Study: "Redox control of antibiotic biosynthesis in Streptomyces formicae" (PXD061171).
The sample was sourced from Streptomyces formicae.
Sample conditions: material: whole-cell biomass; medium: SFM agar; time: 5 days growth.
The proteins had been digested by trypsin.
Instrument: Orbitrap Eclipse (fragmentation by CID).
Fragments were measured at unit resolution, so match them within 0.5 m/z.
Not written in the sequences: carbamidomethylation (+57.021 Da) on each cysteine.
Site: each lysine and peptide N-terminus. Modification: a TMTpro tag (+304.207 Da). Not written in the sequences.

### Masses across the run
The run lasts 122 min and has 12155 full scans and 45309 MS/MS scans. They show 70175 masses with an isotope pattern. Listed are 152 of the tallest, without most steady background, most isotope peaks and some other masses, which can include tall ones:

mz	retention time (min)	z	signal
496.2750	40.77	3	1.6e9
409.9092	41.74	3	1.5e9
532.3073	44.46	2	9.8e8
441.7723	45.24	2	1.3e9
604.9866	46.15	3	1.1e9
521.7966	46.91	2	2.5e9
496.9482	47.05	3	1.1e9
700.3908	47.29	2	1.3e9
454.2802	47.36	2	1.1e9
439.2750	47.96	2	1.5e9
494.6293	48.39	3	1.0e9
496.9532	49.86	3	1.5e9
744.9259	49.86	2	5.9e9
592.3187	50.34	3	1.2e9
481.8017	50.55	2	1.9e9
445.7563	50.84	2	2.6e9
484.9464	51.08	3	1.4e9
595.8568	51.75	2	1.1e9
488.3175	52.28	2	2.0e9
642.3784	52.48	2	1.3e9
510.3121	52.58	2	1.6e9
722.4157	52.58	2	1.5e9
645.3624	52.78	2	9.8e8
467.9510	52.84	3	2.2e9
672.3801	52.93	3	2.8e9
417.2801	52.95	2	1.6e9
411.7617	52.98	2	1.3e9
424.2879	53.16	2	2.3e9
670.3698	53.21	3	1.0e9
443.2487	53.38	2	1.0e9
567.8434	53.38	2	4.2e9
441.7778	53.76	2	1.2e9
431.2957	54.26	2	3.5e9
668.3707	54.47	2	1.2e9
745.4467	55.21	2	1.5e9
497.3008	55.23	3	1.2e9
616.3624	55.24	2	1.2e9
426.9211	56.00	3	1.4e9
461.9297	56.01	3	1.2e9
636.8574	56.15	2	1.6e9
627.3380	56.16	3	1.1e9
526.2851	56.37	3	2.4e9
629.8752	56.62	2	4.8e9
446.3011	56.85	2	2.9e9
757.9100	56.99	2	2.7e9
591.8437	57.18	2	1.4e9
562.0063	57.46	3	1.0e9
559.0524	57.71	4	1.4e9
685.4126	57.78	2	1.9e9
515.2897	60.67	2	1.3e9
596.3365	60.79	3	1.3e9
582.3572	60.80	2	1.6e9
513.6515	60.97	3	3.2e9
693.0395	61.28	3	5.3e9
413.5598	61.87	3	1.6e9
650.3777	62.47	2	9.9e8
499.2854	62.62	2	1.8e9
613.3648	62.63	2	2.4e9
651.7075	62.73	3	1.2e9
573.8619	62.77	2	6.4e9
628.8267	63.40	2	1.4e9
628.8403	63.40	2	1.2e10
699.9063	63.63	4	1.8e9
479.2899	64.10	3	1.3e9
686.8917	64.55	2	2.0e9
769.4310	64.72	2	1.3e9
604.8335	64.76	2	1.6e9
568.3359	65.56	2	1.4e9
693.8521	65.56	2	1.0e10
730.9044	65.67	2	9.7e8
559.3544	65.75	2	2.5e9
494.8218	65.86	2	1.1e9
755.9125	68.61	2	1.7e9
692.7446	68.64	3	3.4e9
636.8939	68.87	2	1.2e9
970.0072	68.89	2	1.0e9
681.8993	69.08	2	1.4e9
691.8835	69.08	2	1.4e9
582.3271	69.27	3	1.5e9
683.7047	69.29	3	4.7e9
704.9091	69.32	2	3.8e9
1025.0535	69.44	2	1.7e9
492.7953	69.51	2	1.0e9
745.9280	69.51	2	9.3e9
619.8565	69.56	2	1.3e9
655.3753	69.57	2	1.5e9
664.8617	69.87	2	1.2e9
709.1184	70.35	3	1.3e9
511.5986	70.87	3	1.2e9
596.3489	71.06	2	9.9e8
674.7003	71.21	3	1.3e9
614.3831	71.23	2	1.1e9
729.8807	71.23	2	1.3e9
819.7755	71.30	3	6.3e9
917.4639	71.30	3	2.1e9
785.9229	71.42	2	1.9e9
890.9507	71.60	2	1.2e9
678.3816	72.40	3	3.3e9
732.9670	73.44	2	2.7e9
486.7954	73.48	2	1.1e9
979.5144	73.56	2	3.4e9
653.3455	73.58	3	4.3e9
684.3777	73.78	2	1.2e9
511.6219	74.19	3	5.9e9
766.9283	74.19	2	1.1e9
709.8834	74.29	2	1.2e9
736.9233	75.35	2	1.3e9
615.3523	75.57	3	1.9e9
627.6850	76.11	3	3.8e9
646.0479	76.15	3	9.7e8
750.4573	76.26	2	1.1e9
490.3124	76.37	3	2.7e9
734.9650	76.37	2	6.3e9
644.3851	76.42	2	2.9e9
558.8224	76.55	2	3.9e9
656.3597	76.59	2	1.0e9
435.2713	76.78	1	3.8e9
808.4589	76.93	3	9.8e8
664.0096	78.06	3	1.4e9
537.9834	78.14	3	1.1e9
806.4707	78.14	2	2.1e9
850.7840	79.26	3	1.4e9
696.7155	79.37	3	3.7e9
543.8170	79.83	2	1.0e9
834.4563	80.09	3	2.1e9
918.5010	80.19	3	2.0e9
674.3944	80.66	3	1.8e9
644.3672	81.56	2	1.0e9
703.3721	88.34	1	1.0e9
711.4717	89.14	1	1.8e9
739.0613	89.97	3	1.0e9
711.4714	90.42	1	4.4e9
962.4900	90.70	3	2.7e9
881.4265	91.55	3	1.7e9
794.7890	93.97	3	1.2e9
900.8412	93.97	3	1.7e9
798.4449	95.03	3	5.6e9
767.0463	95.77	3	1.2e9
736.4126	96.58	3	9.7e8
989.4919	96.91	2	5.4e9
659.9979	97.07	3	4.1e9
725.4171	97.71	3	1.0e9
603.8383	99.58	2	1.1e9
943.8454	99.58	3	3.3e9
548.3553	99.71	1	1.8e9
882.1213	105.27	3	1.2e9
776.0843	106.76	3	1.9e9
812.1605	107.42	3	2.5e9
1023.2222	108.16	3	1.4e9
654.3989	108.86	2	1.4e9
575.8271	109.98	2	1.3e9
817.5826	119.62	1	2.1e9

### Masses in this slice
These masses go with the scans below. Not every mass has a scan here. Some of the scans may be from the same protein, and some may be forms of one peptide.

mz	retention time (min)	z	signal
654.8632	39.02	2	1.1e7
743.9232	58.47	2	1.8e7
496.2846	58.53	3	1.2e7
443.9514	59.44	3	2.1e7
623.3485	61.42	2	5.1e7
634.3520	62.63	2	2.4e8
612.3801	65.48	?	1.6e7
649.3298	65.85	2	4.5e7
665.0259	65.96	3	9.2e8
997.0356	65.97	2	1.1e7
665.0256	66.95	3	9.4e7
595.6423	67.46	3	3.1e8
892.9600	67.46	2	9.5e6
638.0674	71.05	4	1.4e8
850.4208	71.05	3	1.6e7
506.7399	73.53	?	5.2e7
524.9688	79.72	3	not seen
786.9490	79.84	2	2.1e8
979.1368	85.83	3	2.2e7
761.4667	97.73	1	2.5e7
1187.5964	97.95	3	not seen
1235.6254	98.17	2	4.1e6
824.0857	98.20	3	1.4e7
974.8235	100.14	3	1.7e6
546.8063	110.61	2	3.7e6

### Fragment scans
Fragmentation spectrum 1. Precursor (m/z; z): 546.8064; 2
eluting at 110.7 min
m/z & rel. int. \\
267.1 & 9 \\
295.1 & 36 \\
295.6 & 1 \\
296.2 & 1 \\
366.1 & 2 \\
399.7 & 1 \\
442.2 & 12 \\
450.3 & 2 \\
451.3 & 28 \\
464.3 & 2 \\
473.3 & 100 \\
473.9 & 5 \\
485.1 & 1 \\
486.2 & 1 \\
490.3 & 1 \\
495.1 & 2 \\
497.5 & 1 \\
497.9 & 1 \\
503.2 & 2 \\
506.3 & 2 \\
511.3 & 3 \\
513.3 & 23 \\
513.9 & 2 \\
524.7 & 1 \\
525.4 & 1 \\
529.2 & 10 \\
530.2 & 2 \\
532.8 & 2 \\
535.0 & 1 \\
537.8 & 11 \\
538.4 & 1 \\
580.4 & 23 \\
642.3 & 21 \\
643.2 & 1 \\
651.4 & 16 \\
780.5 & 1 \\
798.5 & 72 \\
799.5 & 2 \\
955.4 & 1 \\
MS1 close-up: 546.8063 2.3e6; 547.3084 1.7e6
Fragment assignments: nothing assigned
Ranked matches: unknown

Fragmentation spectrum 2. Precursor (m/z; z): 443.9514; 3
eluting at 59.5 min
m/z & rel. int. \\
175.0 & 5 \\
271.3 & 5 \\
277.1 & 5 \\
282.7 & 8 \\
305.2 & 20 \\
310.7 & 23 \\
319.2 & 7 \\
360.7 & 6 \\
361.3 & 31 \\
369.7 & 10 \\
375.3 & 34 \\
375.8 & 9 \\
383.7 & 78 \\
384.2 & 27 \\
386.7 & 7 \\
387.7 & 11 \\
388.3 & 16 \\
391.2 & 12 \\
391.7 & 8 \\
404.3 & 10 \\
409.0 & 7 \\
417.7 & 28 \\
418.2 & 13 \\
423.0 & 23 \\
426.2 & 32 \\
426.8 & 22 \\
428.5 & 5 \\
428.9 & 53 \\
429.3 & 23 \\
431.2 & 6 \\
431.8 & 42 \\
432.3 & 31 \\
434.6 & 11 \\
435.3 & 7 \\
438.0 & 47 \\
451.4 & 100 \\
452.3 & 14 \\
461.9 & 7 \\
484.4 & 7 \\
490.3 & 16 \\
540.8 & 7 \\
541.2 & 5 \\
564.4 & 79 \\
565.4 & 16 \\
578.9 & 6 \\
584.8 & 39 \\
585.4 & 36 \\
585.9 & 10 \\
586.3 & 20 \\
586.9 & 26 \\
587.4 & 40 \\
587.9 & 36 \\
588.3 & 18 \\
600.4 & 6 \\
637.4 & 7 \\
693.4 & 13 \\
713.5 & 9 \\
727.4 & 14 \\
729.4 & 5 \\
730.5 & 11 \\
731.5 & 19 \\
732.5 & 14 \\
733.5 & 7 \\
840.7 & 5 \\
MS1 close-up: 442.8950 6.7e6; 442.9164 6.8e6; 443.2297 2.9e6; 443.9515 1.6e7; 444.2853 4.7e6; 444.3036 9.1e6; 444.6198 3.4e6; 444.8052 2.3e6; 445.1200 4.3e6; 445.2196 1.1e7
Fragment assignments: y_1 (451.4); y_2 (564.4); y_2++ (282.7); y_4 (840.7); b_3 (490.3); b_5++ (383.7); b_6-H2O++ (431.2); precursor-H2O+++ (438.0); y_1 M+1 (452.3); y_2 M+1 (565.4)
Ranked matches:
  GAGYLIK - 0.85
  something unlisted - 0.15

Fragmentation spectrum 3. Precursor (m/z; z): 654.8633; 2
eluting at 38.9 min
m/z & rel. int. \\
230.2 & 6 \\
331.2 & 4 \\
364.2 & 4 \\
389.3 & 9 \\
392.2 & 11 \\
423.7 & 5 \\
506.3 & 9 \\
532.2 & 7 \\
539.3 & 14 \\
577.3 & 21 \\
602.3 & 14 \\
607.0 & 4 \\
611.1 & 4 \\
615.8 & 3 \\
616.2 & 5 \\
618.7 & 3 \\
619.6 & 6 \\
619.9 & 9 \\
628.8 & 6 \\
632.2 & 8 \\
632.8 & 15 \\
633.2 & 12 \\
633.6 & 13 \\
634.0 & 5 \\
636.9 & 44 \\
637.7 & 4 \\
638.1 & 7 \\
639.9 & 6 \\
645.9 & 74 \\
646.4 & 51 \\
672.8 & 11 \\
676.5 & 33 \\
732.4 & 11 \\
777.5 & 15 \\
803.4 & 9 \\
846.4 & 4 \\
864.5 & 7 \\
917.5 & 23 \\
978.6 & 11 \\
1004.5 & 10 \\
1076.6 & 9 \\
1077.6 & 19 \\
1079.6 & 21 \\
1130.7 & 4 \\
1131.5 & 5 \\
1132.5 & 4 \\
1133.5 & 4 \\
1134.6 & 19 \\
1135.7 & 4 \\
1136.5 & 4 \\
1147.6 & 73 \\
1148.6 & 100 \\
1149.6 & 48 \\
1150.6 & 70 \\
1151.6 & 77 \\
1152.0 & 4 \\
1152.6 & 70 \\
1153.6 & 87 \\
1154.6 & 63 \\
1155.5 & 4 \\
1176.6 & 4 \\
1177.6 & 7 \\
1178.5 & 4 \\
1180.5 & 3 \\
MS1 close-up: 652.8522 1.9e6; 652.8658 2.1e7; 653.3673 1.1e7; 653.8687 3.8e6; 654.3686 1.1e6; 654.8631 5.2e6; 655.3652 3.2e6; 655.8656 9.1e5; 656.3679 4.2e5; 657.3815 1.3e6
Fragment assignments: y_3 (331.2); y_5 (532.2); y_6 (633.2); y_7 (732.4); y_8 (803.4); y_9 (917.5); b_1 (392.2); b_2 (506.3); b_3 (577.3); b_4 (676.5); b_5 (777.5); b_6 (864.5); b_7 (978.6); b_8 (1077.6); b_9 (1134.6); y_6-NH3 (616.2); b_6-H2O (846.4); a_1 (364.2); precursor-H2O++ (645.9); b_9 M+1 (1135.7)
Ranked matches:
  SNAVTSNVGR - 0.99

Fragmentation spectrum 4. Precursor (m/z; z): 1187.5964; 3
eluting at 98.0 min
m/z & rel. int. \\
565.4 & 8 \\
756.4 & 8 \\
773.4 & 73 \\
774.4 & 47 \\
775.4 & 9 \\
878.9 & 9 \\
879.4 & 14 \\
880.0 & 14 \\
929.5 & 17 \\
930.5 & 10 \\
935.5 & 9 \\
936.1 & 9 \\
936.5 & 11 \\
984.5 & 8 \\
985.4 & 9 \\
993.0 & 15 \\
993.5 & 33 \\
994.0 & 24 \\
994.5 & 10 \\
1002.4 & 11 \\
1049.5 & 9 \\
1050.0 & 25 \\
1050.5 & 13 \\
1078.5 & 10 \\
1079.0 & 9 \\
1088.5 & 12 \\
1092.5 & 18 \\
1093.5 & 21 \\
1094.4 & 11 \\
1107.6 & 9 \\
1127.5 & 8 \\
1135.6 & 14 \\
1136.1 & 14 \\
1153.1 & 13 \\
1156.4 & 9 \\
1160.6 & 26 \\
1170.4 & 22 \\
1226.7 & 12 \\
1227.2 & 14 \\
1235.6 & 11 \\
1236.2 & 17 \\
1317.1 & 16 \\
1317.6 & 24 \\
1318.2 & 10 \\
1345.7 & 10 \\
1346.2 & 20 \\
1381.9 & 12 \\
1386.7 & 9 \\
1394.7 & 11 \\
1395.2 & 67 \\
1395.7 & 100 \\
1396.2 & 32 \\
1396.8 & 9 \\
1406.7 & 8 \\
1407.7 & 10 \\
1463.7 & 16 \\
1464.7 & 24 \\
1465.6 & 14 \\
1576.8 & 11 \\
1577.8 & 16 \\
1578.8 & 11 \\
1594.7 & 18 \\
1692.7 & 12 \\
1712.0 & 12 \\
Fragment assignments: y_6 (773.4); y_8 (929.5); y_9 (1092.5); y_13 (1406.7); y_14 (1463.7); y_15 (1576.8); y_23++ (1160.6); b_7 (984.5); b_15++ (878.9); b_16++ (935.5); b_17++ (993.5); b_18++ (1049.5); b_19++ (1078.5); b_21++ (1135.6); b_23++ (1235.6); b_24++ (1317.1); b_26++ (1394.7); y_6-NH3 (756.4); y_6 M+1 (774.4); y_8 M+1 (930.5)
Ranked matches:
  DGGLVTHWANATSAALDLGGGTVYGVPWDEAR - 0.90

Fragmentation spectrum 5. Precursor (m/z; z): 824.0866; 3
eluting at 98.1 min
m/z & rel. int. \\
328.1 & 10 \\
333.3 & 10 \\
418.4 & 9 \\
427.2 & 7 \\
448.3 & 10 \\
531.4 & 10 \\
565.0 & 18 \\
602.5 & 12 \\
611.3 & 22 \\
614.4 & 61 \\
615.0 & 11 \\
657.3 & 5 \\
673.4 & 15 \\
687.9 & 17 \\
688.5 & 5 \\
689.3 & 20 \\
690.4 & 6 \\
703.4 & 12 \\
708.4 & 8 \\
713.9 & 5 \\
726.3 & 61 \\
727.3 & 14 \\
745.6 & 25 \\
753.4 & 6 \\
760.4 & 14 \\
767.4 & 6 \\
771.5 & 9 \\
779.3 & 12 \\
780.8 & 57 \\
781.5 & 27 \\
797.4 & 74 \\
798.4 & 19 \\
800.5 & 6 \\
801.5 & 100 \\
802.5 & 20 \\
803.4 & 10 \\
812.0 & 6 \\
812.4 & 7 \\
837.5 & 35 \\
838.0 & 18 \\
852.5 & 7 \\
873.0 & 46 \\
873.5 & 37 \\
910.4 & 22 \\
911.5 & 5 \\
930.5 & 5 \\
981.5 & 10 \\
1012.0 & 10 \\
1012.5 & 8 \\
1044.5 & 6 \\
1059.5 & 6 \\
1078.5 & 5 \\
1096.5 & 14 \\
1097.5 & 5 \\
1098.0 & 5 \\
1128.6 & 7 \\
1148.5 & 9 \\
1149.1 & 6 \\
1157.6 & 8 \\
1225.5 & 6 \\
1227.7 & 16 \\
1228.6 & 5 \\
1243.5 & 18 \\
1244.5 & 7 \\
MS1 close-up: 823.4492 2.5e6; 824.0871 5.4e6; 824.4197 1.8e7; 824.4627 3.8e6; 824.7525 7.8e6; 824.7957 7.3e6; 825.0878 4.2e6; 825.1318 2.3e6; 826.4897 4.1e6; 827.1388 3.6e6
Fragment assignments: y_3 (333.3); y_4 (448.3); y_5 (611.3); y_6 (726.3); y_7 (797.4); y_8 (910.4); y_9 (981.5); y_10 (1096.5); y_11 (1243.5); b_1 (418.4); b_2 (531.4); b_3 (602.5); b_4 (673.4); b_5 (801.5); b_8 (1128.6); b_8++ (565.0); b_9 (1227.7); b_9++ (614.4); b_10++ (687.9); b_11++ (745.6); b_12++ (780.8); b_13++ (837.5); b_14++ (873.0); b_15++ (930.5); b_16++ (1012.0); b_18++ (1098.0); b_19++ (1148.5); y_6-H2O (708.4); y_7-H2O (779.3); y_10-H2O (1078.5); y_11-H2O (1225.5); y_6 M+1 (727.3); y_7 M+1 (798.4); b_5 M+1 (802.5); y_8 M+1 (911.5); y_10 M+1 (1097.5); b_9 M+1 (1228.6); y_11 M+1 (1244.5)
Ranked matches:
  IIAAQPDDVFDALADYN[Deamidated]GTR - 0.95

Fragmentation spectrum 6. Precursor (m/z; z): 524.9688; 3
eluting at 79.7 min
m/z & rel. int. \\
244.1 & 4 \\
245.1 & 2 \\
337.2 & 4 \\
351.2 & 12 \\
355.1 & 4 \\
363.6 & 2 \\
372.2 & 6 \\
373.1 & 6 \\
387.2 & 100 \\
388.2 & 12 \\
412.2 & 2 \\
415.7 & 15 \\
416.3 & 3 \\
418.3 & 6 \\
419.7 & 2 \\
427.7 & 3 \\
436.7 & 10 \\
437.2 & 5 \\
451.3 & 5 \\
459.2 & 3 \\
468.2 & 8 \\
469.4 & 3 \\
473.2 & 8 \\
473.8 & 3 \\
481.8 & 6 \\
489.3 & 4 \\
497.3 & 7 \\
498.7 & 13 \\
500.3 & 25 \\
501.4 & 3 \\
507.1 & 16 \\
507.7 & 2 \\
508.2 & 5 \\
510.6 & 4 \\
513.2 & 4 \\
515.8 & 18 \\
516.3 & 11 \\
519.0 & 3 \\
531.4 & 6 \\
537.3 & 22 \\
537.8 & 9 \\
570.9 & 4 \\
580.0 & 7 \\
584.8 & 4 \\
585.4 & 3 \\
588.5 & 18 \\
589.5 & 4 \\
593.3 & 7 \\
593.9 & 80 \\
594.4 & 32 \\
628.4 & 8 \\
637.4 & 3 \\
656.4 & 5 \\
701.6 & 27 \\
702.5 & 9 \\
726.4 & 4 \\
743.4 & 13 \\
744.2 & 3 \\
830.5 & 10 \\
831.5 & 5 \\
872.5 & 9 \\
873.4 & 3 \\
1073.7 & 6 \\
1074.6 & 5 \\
Fragment assignments: y_3 (387.2); y_4 (500.3); y_5 (628.4); y_6 (743.4); y_6++ (372.2); y_7 (872.5); y_7++ (436.7); b_1 (418.3); b_2 (531.4); b_3 (588.5); b_4 (701.6); b_5 (830.5); b_5++ (415.7); b_7 (1073.7); b_7++ (537.3); b_8++ (593.9); y_6-NH3 (726.4); y_3 M+1 (388.2); y_4 M+1 (501.4); b_3 M+1 (589.5); b_4 M+1 (702.5); y_6 M+1 (744.2); b_5 M+1 (831.5); y_7 M+1 (873.4); b_7 M+1 (1074.6)
Ranked matches:
  LLGIEDQIPDR - 0.99

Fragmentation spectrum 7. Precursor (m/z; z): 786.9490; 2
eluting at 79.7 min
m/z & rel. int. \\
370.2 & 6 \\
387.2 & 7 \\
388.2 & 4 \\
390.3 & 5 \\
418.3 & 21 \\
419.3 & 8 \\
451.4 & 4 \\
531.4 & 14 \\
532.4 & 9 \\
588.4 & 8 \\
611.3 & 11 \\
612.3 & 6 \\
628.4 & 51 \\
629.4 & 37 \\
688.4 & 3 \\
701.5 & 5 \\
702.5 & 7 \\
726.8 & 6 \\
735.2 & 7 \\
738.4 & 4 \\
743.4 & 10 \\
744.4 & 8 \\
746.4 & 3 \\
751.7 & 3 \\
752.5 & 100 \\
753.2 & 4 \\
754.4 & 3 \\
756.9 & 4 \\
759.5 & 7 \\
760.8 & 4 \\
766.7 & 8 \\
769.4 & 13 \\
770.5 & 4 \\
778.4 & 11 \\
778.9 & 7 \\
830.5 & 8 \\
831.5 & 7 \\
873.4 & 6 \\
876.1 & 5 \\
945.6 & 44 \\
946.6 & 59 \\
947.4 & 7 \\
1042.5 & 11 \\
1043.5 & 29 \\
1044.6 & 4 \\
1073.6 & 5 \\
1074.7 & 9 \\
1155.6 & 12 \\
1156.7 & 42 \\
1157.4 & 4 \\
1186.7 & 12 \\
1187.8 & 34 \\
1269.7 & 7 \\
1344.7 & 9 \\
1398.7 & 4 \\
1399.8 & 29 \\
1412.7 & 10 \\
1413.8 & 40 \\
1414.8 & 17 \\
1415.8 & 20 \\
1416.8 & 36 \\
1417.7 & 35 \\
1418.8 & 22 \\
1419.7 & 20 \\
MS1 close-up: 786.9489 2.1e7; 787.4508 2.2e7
Same neutral mass as scan 6, at another charge and at about the same time. Shared peaks include scan 6's b_2, b_3, b_4, b_5, b_7, y_3, y_5 and y_6.
Fragment assignments: y_3 (387.2); y_5 (628.4); y_6 (743.4); y_9 (1042.5); y_10 (1155.6); b_1 (418.3); b_2 (531.4); b_3 (588.4); b_4 (701.5); b_5 (830.5); b_6 (945.6); b_7 (1073.6); b_8 (1186.7); b_10 (1398.7); y_3-NH3 (370.2); y_5-NH3 (611.3); a_1 (390.3); b_1 M+1 (419.3)
Ranked matches:
  LLGIEDQIPDR - 0.99

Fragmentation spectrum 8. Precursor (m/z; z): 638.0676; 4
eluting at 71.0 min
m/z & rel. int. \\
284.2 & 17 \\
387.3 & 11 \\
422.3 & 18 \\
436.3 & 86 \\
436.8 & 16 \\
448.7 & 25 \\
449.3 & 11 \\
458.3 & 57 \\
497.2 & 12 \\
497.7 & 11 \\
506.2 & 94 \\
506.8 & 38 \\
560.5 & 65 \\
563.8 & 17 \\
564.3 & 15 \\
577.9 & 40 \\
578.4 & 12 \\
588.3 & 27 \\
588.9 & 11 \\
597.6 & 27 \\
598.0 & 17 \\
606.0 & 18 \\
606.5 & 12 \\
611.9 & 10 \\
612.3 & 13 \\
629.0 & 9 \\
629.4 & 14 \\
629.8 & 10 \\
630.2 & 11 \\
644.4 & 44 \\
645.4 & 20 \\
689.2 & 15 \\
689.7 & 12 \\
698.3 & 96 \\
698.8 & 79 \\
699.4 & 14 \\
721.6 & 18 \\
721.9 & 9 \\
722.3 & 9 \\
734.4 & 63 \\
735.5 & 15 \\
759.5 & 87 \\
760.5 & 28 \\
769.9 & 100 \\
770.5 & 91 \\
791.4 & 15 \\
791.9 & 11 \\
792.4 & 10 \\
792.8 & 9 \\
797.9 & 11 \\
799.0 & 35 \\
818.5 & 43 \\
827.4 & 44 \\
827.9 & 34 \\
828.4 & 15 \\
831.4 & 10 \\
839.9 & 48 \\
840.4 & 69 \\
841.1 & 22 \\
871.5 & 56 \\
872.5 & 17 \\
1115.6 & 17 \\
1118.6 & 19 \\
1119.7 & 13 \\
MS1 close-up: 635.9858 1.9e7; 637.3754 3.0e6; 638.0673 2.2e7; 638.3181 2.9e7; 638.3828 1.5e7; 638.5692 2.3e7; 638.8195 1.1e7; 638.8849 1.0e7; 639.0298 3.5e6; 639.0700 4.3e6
Fragment assignments: y_3 (387.3); y_4 (458.3); y_5 (644.4); y_6 (759.5); y_7++ (448.7); y_8++ (506.2); y_9++ (563.8); y_12++ (698.8); y_13++ (791.4); y_14++ (840.4); y_14+++ (560.5); b_5 (734.4); b_6 (871.5); b_6++ (436.3); b_8++ (577.9); b_12++ (769.9); b_13++ (827.4); b_13-H2O++ (818.5); y_5 M+1 (645.4); b_5 M+1 (735.5); y_6 M+1 (760.5); b_6 M+1 (872.5)
Ranked matches:
  GVSGEHPWPTADDHDWALVR - 0.99

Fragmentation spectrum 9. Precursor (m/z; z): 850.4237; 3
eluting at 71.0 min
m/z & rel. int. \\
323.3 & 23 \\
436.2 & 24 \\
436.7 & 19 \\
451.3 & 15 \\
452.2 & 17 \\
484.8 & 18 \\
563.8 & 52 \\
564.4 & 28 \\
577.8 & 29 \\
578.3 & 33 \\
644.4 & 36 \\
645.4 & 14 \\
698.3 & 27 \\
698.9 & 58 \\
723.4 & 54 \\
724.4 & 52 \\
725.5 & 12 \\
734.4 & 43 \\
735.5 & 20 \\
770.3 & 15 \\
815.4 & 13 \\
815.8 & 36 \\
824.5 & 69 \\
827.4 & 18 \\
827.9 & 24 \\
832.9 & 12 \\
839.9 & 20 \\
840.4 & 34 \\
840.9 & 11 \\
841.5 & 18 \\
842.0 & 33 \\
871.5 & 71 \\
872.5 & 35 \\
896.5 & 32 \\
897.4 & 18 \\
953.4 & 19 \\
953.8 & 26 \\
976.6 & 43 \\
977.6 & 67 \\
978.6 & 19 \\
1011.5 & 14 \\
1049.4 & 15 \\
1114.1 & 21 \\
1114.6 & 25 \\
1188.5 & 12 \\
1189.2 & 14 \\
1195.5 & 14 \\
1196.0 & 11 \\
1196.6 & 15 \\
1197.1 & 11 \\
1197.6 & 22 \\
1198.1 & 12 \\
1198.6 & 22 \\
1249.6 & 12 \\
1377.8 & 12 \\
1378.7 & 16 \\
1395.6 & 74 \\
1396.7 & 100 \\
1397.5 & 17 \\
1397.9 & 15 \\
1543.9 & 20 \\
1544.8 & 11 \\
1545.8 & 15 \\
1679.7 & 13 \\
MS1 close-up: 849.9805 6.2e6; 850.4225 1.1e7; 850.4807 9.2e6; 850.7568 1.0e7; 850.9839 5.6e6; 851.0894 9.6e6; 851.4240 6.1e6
Same neutral mass as scan 8, at another charge and at about the same time. Recurring here: that scan's b_5, b_6, b_6++, b_8++, b_12++, y_5, y_9++ and y_14++.
Fragment assignments: y_5 (644.4); y_7 (896.5); y_8 (1011.5); y_9++ (563.8); y_10 (1197.6); y_12 (1395.6); y_14++ (840.4); b_5 (734.4); b_6 (871.5); b_6++ (436.2); b_7++ (484.8); b_8++ (578.3); b_12++ (770.3); b_13++ (827.9); b_15++ (953.8); b_19++ (1188.5); y_12++ or b_16+++ (698.3); y_5 M+1 (645.4); b_5 M+1 (735.5); b_6 M+1 (872.5); y_7 M+1 (897.4)
Ranked matches:
  GVSGEHPWPTADDHDWALVR - 0.99

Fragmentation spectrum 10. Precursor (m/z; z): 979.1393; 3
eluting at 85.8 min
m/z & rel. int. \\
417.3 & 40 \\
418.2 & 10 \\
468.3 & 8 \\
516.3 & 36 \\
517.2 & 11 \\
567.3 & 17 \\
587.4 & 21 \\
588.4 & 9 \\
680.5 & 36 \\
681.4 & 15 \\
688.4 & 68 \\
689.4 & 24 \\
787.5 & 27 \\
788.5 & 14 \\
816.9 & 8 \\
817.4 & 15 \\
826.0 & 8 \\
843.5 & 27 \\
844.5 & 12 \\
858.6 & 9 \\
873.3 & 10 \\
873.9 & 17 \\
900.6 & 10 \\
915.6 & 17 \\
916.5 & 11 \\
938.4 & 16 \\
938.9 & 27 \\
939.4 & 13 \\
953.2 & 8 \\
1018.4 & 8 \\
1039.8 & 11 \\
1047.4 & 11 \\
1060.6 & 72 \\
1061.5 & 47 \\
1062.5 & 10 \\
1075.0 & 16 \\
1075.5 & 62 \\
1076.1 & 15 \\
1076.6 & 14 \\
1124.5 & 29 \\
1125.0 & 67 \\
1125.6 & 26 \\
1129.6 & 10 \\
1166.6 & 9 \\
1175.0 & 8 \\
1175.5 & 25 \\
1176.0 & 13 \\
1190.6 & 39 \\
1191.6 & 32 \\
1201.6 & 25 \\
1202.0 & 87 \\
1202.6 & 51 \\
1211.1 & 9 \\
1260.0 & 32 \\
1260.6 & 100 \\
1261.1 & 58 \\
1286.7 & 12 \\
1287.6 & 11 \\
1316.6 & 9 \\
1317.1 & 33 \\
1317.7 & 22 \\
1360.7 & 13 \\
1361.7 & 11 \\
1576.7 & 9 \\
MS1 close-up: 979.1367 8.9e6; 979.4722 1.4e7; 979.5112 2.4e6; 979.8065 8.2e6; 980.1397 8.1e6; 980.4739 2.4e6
Fragment assignments: y_3 (417.3); y_4 (516.3); y_5 (587.4); y_6 (688.4); y_7 (787.5); y_8 (858.6); y_9 (915.6); y_10 (1075.5); y_11 (1190.6); y_13 (1360.7); y_17++ (938.9); y_18++ (1018.4); y_19++ (1047.4); b_1 (468.3); b_2 (567.3); b_3 (680.5); b_4 (843.5); b_5 (900.6); b_6 (1060.6); b_8 (1286.7); b_12++ (873.9); b_16++ (1075.0); b_17++ (1124.5); b_18++ (1175.0); b_20++ (1260.6); b_21++ (1316.6); y_21-H2O++ (1176.0); b_19-H2O++ (1201.6); a_7 (1129.6); y_3 M+1 (418.2); y_4 M+1 (517.2); y_5 M+1 (588.4); b_3 M+1 (681.4); y_6 M+1 (689.4); y_7 M+1 (788.5); b_4 M+1 (844.5); y_9 M+1 (916.5); b_6 M+1 (1061.5); y_11 M+1 (1191.6); b_8 M+1 (1287.6); y_13 M+1 (1361.7)
Ranked matches:
  YVIYGCPECEGLDCGAVTAVIER - 0.99

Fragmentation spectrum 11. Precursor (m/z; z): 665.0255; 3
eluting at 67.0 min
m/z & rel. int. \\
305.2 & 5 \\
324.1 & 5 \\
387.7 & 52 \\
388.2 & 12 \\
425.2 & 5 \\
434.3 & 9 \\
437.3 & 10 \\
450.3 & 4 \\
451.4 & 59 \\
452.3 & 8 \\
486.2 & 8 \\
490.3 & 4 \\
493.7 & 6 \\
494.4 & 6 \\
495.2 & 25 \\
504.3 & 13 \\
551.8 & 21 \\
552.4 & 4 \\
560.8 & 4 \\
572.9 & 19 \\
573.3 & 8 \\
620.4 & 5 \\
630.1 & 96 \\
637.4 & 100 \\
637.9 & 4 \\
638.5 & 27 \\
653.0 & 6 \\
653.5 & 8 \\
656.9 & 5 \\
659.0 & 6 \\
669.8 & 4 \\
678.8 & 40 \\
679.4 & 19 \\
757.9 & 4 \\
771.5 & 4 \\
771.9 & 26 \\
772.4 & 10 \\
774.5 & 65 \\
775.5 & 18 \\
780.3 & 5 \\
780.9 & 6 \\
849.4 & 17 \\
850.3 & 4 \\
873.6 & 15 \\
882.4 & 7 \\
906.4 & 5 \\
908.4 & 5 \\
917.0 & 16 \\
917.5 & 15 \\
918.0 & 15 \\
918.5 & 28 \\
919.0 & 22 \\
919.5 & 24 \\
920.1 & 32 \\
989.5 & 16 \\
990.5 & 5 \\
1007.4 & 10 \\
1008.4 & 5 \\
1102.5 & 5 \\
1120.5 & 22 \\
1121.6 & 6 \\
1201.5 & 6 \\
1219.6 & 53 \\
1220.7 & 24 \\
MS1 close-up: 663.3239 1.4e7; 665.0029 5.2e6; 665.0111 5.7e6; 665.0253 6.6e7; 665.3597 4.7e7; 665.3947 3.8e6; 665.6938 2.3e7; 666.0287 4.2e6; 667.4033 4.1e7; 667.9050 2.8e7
Fragment assignments: y_1 (451.4); y_2 (637.4); y_3 (774.5); y_3++ (387.7); y_4 (873.6); y_4++ (437.3); y_7++ (572.9); b_1 (434.3); b_6 (849.4); b_7 (906.4); b_8 (1007.4); b_8++ (504.3); b_9 (1120.5); b_9++ (560.8); b_10 (1219.6); b_11++ (678.8); y_2-NH3 (620.4); y_9-H2O++ (656.9); y_12-H2O++ (771.5); b_8-H2O (989.5); b_8-H2O++ (495.2); b_9-H2O++ (551.8); b_11-H2O++ (669.8); y_1 M+1 (452.3); y_3 M+1 (775.5); b_6 M+1 (850.3); b_8-H2O M+1 (990.5); b_8 M+1 (1008.4); b_9 M+1 (1121.6); b_10 M+1 (1220.7)
Ranked matches:
  EGGDGEGTLVHWK - 0.99

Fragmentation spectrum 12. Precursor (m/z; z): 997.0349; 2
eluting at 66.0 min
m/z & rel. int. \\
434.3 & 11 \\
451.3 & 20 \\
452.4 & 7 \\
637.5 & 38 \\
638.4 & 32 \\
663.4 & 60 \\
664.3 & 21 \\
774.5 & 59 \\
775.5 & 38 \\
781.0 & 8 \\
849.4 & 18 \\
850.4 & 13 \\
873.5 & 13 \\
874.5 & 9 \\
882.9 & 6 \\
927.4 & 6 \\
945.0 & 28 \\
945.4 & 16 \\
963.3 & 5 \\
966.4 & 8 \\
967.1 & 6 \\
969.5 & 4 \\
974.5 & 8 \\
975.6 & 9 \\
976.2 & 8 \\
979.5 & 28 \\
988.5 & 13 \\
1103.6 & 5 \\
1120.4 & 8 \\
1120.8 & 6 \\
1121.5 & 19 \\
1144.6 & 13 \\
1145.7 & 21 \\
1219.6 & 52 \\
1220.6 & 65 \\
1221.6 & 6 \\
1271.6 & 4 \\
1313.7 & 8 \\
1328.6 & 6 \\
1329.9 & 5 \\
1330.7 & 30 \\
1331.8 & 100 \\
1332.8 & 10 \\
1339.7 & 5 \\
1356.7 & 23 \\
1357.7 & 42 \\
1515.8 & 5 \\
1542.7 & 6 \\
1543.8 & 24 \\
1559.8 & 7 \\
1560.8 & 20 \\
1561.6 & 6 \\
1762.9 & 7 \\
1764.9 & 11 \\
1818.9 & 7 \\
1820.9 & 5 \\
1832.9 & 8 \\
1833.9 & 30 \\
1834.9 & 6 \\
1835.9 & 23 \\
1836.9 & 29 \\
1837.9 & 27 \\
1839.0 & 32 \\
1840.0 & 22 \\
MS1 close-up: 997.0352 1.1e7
Same neutral mass as scan 11, in a different charge state. Shared peaks include scan 11's b_1, b_6, b_9, b_10, y_1, y_2, y_3 and y_4.
Fragment assignments: y_1 (451.3); y_2 (637.5); y_3 (774.5); y_4 (873.5); y_7 (1144.6); y_9 (1330.7); y_12 (1559.8); b_1 (434.3); b_4 (663.4); b_6 (849.4); b_9 (1120.4); b_10 (1219.6); b_11 (1356.7); b_12 (1542.7); y_5-NH3 (969.5); y_9-NH3 (1313.7); b_9-NH3 (1103.6); b_11-NH3 (1339.7); a_8 (979.5); a_11 (1328.6); y_1 M+1 (452.4); b_4 M+1 (664.3); y_3 M+1 (775.5); y_4 M+1 (874.5)
Ranked matches:
  EGGDGEGTLVHWK - 0.99

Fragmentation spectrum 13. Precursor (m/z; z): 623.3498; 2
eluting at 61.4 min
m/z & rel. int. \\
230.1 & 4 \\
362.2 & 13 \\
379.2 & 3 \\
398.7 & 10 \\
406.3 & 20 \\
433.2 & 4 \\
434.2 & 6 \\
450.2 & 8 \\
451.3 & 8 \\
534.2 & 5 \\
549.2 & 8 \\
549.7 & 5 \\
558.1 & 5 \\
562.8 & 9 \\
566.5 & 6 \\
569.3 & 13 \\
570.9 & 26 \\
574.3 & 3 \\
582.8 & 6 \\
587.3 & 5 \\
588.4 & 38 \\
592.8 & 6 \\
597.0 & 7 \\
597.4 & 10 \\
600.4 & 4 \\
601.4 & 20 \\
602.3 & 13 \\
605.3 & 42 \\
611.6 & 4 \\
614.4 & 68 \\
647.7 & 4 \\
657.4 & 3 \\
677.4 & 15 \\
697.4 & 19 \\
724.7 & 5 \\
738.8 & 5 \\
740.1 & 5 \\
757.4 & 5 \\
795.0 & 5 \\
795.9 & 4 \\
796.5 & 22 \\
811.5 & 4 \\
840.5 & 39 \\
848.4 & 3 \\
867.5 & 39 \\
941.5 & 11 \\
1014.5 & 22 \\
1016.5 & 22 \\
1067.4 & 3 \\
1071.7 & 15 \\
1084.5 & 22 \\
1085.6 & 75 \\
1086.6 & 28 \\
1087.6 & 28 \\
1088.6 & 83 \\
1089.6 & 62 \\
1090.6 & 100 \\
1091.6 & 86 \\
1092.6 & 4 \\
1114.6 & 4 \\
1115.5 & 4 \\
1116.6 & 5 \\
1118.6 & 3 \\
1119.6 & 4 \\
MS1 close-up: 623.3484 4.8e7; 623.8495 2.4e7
Fragment assignments: y_3 (379.2); y_4 (450.2); y_5 (549.2); y_7 (677.4); y_8 (840.5); b_1 (406.3); b_2 (569.3); b_4 (697.4); b_5 (796.5); b_6 (867.5); b_7 (1014.5); b_8 (1071.7); y_3-NH3 (362.2); y_4-NH3 (433.2); precursor-H2O++ (614.4)
Ranked matches:
  TYGAVAFGR - 0.99

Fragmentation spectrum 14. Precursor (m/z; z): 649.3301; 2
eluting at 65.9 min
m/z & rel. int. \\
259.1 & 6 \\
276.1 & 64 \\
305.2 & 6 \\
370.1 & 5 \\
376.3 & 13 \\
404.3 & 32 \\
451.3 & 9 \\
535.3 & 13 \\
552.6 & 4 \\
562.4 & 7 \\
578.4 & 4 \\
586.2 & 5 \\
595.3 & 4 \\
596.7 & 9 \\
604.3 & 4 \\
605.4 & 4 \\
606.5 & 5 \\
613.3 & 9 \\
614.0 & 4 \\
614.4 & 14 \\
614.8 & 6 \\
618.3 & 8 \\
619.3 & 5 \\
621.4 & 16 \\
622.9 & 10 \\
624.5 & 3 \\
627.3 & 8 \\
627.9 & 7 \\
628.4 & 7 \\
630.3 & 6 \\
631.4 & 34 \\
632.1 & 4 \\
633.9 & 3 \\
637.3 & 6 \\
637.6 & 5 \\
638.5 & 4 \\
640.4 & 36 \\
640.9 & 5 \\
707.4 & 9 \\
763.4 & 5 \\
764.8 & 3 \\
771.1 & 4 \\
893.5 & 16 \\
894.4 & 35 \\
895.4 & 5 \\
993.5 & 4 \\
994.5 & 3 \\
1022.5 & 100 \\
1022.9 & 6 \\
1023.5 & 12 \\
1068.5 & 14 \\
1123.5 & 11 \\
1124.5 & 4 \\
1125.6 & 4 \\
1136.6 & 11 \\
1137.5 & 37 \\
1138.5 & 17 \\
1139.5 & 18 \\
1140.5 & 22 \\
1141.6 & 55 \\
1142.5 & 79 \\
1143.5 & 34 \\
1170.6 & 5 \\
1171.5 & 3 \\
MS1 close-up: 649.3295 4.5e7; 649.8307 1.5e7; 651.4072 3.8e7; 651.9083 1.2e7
Fragment assignments: y_2 (276.1); y_6 (763.4); y_7 (894.4); b_1 (404.3); b_2 (535.3); b_4 (707.4); b_5 (893.5); b_6 (1022.5); b_7 (1123.5); y_2-NH3 (259.1); y_5-H2O (630.3); a_1 (376.3); precursor-H2O++ (640.4); y_7 M+1 (895.4); b_7 M+1 (1124.5)
Ranked matches:
  VMDGWETR - 0.99

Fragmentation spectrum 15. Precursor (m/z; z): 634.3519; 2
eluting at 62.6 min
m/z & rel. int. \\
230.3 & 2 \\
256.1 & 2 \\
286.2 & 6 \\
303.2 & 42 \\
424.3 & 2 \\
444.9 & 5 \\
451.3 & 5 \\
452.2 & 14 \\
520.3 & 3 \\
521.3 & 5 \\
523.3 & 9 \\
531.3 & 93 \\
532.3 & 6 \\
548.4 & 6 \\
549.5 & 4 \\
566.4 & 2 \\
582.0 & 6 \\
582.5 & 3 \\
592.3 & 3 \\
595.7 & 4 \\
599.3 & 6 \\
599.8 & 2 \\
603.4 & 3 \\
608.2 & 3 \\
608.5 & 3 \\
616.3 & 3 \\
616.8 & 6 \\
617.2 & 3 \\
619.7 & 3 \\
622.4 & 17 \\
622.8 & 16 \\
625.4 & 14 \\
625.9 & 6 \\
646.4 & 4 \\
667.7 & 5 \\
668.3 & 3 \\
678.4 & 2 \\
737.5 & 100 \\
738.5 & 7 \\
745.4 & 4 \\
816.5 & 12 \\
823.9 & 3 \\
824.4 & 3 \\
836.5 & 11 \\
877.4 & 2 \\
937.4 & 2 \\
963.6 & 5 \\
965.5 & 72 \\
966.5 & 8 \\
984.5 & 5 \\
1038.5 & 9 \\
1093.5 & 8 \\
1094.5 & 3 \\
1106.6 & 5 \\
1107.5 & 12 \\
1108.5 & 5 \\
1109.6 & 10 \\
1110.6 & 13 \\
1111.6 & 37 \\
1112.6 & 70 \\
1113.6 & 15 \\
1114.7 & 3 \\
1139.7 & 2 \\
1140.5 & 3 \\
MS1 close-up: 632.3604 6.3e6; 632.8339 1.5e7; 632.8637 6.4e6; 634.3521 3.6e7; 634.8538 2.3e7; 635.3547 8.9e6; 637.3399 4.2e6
Fragment assignments: y_2 (303.2); y_4 (531.3); y_5 (646.4); y_6 (745.4); y_7 (816.5); b_1 (452.2); b_2 (523.3); b_3 (622.4); b_4 (737.5); b_5 (836.5); b_6 (965.5); b_7 (1093.5); y_2-NH3 (286.2); a_1 (424.3); precursor-H2O++ (625.4); y_4 M+1 (532.3); b_4 M+1 (738.5); b_6 M+1 (966.5); b_7 M+1 (1094.5)
Ranked matches:
  FAVDVEQR - 0.99

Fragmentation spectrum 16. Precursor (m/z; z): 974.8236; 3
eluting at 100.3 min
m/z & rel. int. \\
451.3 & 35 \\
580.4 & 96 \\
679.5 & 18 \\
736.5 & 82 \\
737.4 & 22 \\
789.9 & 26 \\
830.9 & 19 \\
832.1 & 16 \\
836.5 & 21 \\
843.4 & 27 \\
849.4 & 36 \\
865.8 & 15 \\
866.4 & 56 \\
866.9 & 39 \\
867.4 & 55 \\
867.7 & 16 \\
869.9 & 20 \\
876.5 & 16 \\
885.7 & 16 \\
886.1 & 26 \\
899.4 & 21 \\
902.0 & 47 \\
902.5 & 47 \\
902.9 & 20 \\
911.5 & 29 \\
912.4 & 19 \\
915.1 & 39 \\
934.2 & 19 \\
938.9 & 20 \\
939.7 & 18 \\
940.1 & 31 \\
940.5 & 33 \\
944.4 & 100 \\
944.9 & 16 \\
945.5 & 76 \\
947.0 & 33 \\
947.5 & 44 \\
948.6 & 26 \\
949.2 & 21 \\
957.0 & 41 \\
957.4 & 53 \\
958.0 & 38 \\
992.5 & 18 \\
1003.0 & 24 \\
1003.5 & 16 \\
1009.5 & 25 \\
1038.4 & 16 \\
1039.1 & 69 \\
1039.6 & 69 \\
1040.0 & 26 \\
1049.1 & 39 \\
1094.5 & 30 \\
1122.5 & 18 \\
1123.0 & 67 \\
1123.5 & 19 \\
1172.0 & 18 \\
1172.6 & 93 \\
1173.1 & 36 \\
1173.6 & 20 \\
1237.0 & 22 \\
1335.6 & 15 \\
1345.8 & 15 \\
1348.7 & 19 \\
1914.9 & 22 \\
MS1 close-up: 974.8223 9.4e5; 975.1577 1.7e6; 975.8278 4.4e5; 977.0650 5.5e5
Fragment assignments: y_1 (451.3); y_2 (580.4); y_3 (679.5); y_4 (736.5); y_5 (849.4); y_6 (1009.5); y_7 (1172.6); b_4 (843.4); b_5 (944.4); b_8 (1335.6); b_10++ (789.9); b_13++ (957.4); b_15++ (1094.5); b_16++ (1122.5); b_17++ (1172.0); b_18++ (1237.0); y_6-NH3 (992.5); b_12-H2O++ (866.9)
Ranked matches:
  M[Oxidation]DYLTPFFNETAYCLGVEK - 0.99

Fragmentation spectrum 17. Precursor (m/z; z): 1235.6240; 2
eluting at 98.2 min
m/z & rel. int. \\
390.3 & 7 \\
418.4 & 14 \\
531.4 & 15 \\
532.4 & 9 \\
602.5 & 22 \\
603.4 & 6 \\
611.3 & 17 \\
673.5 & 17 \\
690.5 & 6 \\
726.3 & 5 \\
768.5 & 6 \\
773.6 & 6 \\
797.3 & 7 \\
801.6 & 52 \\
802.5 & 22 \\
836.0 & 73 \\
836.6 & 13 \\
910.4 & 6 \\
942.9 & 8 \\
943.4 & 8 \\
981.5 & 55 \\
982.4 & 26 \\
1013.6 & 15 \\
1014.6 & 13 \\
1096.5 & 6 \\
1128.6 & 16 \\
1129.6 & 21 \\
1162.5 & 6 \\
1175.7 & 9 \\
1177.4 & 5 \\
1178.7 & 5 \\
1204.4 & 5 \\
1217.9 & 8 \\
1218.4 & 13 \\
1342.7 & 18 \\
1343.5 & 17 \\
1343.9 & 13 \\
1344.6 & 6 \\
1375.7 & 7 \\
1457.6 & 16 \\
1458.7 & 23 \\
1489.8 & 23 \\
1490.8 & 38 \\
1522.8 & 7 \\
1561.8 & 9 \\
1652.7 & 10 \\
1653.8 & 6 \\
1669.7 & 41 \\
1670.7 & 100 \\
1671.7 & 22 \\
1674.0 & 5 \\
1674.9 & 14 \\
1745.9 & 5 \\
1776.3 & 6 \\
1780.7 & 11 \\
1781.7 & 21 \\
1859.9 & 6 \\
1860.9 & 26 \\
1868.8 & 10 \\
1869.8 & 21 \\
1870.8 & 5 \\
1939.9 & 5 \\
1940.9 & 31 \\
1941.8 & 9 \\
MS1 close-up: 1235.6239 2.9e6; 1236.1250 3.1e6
Same neutral mass as scan 5, at another charge and at about the same time. Shared peaks include scan 5's b_5, b_8, y_5, y_6, y_7, y_8, y_9 and y_10.
Fragment assignments: y_5 (611.3); y_6 (726.3); y_7 (797.3); y_8 (910.4); y_9 (981.5); y_10 (1096.5); y_12 (1342.7); y_13 (1457.6); y_15 (1669.7); y_17 (1868.8); y_18 (1939.9); b_1 (418.4); b_2 (531.4); b_3 (602.5); b_4 (673.5); b_5 (801.6); b_7 (1013.6); b_8 (1128.6); b_11 (1489.8); b_13 (1674.0); b_15 (1859.9); y_15-NH3 (1652.7); y_16-NH3 (1780.7); a_1 (390.3); a_5 (773.6); b_3 M+1 (603.4); b_5 M+1 (802.5); y_9 M+1 (982.4); y_12 M+1 (1343.5); y_15-NH3 M+1 (1653.8)
Ranked matches:
  IIAAQPDDVFDALADYN[Deamidated]GTR - 0.90

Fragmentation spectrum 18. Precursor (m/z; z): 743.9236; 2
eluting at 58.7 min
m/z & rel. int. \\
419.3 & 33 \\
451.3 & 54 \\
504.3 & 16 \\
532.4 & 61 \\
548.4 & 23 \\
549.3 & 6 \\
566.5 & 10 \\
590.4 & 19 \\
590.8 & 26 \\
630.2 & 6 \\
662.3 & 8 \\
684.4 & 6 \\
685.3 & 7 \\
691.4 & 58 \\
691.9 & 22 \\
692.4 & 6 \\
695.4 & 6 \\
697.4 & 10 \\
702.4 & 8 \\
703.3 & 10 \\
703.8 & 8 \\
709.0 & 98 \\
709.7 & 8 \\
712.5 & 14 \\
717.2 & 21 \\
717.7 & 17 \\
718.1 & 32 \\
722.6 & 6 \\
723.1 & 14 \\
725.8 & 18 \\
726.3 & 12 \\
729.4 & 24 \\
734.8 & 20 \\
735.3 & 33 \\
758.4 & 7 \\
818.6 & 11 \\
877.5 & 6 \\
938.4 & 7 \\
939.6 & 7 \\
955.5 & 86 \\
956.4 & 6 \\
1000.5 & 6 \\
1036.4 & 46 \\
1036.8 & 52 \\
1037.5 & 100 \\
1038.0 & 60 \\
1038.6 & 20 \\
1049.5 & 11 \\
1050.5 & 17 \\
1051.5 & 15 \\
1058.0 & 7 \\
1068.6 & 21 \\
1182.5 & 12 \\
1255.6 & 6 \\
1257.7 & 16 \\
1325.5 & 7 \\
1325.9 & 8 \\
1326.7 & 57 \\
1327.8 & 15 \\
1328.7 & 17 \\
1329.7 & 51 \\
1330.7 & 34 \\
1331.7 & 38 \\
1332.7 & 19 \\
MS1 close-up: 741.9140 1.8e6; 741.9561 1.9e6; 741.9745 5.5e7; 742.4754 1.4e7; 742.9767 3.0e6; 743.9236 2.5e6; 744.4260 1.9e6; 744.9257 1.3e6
Fragment assignments: y_1 (451.3); y_2 (566.5); y_3 (729.4); y_5 (955.5); y_6 (1068.6); b_1 (419.3); b_2 (532.4); b_4 (758.4); b_6 (1036.4); y_2-H2O (548.4); y_5-NH3 (938.4); a_2 (504.3); precursor-H2O++ (735.3); y_5 M+1 (956.4)
Ranked matches:
  NLPEYDK - 0.95

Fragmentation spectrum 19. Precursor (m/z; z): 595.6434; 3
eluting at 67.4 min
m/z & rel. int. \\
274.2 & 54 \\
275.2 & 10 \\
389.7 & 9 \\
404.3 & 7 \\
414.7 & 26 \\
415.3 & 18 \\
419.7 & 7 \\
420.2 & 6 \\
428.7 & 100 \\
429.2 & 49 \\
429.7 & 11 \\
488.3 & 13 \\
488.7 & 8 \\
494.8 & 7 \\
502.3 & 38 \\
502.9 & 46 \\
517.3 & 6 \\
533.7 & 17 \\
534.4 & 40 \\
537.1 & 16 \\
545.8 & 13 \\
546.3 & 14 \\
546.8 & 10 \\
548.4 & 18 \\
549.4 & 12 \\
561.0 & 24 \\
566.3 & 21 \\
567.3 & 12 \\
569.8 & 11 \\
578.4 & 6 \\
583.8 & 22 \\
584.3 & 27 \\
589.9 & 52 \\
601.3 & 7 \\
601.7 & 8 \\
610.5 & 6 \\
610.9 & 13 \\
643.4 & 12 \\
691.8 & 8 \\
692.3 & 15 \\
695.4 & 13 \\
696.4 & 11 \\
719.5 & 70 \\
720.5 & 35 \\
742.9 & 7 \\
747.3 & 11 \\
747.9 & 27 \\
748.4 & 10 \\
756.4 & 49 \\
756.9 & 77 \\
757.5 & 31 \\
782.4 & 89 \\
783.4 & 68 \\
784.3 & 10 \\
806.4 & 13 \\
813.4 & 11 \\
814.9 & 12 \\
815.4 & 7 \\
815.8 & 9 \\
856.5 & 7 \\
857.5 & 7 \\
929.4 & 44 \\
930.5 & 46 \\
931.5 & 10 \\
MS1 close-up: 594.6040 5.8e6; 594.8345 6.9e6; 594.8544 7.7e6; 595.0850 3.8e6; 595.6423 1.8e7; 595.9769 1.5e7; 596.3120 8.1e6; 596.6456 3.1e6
Fragment assignments: y_2 (274.2); y_4 (566.3); y_5 (695.4); y_6 (782.4); y_7 (929.4); y_8++ (533.7); b_1 (404.3); b_2 (517.3); b_4 (719.5); b_5 (856.5); b_5++ (428.7); b_6++ (502.3); b_7++ (545.8); b_8++ (610.5); b_10++ (756.4); b_10-H2O++ (747.3); precursor-H2O+++ (589.9); b_4 M+1 (720.5)
Ranked matches:
  VLSDHFSEYEVR - 0.99

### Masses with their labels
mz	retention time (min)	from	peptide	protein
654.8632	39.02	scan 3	SNAVTSNVGR	Acyl-CoA:diacylglycerol acyltransferase (A0A291Q153)
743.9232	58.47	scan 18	NLPEYDK	nuoD
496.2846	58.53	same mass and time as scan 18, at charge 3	NLPEYDK	nuoD
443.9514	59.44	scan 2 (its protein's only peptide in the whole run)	GAGYLIK	Putative two-component system response regulator (A0A291QB75) (rests on one peptide)
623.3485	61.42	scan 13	TYGAVAFGR	Putative oxidoreductase (A0A291QK86)
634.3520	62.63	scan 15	FAVDVEQR	alc
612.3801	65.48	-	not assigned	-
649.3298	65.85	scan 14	VMDGWETR	alc
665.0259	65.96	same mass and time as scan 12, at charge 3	EGGDGEGTLVHWK	KanY protein (A0A291QK33)
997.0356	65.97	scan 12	EGGDGEGTLVHWK	KanY protein (A0A291QK33)
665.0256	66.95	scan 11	EGGDGEGTLVHWK	KanY protein (A0A291QK33)
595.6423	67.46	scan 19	VLSDHFSEYEVR	KanY protein (A0A291QK33)
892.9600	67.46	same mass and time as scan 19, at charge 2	VLSDHFSEYEVR	KanY protein (A0A291QK33)
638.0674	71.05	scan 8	GVSGEHPWPTADDHDWALVR	alc
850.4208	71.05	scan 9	GVSGEHPWPTADDHDWALVR	alc
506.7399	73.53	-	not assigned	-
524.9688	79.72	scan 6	LLGIEDQIPDR	nuoD
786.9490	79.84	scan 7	LLGIEDQIPDR	nuoD
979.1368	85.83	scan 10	YVIYGCPECEGLDCGAVTAVIER	Putative oxidoreductase (A0A291QK86)
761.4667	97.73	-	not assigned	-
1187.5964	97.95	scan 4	DGGLVTHWANATSAALDLGGGTVYGVPWDEAR	Acyl-CoA:diacylglycerol acyltransferase (A0A291Q153)
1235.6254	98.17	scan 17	IIAAQPDDVFDALADYN[Deamidated]GTR	KanY protein (A0A291QK33)
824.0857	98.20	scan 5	IIAAQPDDVFDALADYN[Deamidated]GTR	KanY protein (A0A291QK33)
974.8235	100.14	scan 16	M[Oxidation]DYLTPFFNETAYCLGVEK	nuoD
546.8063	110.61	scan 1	not assigned	-

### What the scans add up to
- Scans 3 and 4: 2 peptides of Acyl-CoA:diacylglycerol acyltransferase (KY5_0218c, A0A291Q153). These scans cover residues 134-143 and 209-240 of its 328 residues.
- Scans 5, 11, 12, 17 and 19: 3 peptides of KanY protein (KY5_6795, A0A291QK33). These scans cover residues 11-30 and 33-57 of its 147 residues.
- Scans 6, 7, 16 and 18: 3 peptides of NADH-quinone oxidoreductase subunit D (nuoD, A0A291QDT1). These scans cover residues 102-131 and 219-225 of its 444 residues.
- Scans 8, 9, 14 and 15: 3 peptides of Probable allantoicase (alc, A0A291QJ86). These scans cover residues 78-85, 89-108 and 173-180 of its 371 residues.
- Scans 10 and 13: 2 peptides of Putative oxidoreductase (KY5_7111, A0A291QK86). These scans cover residues 83-105 and 205-213 of its 343 residues.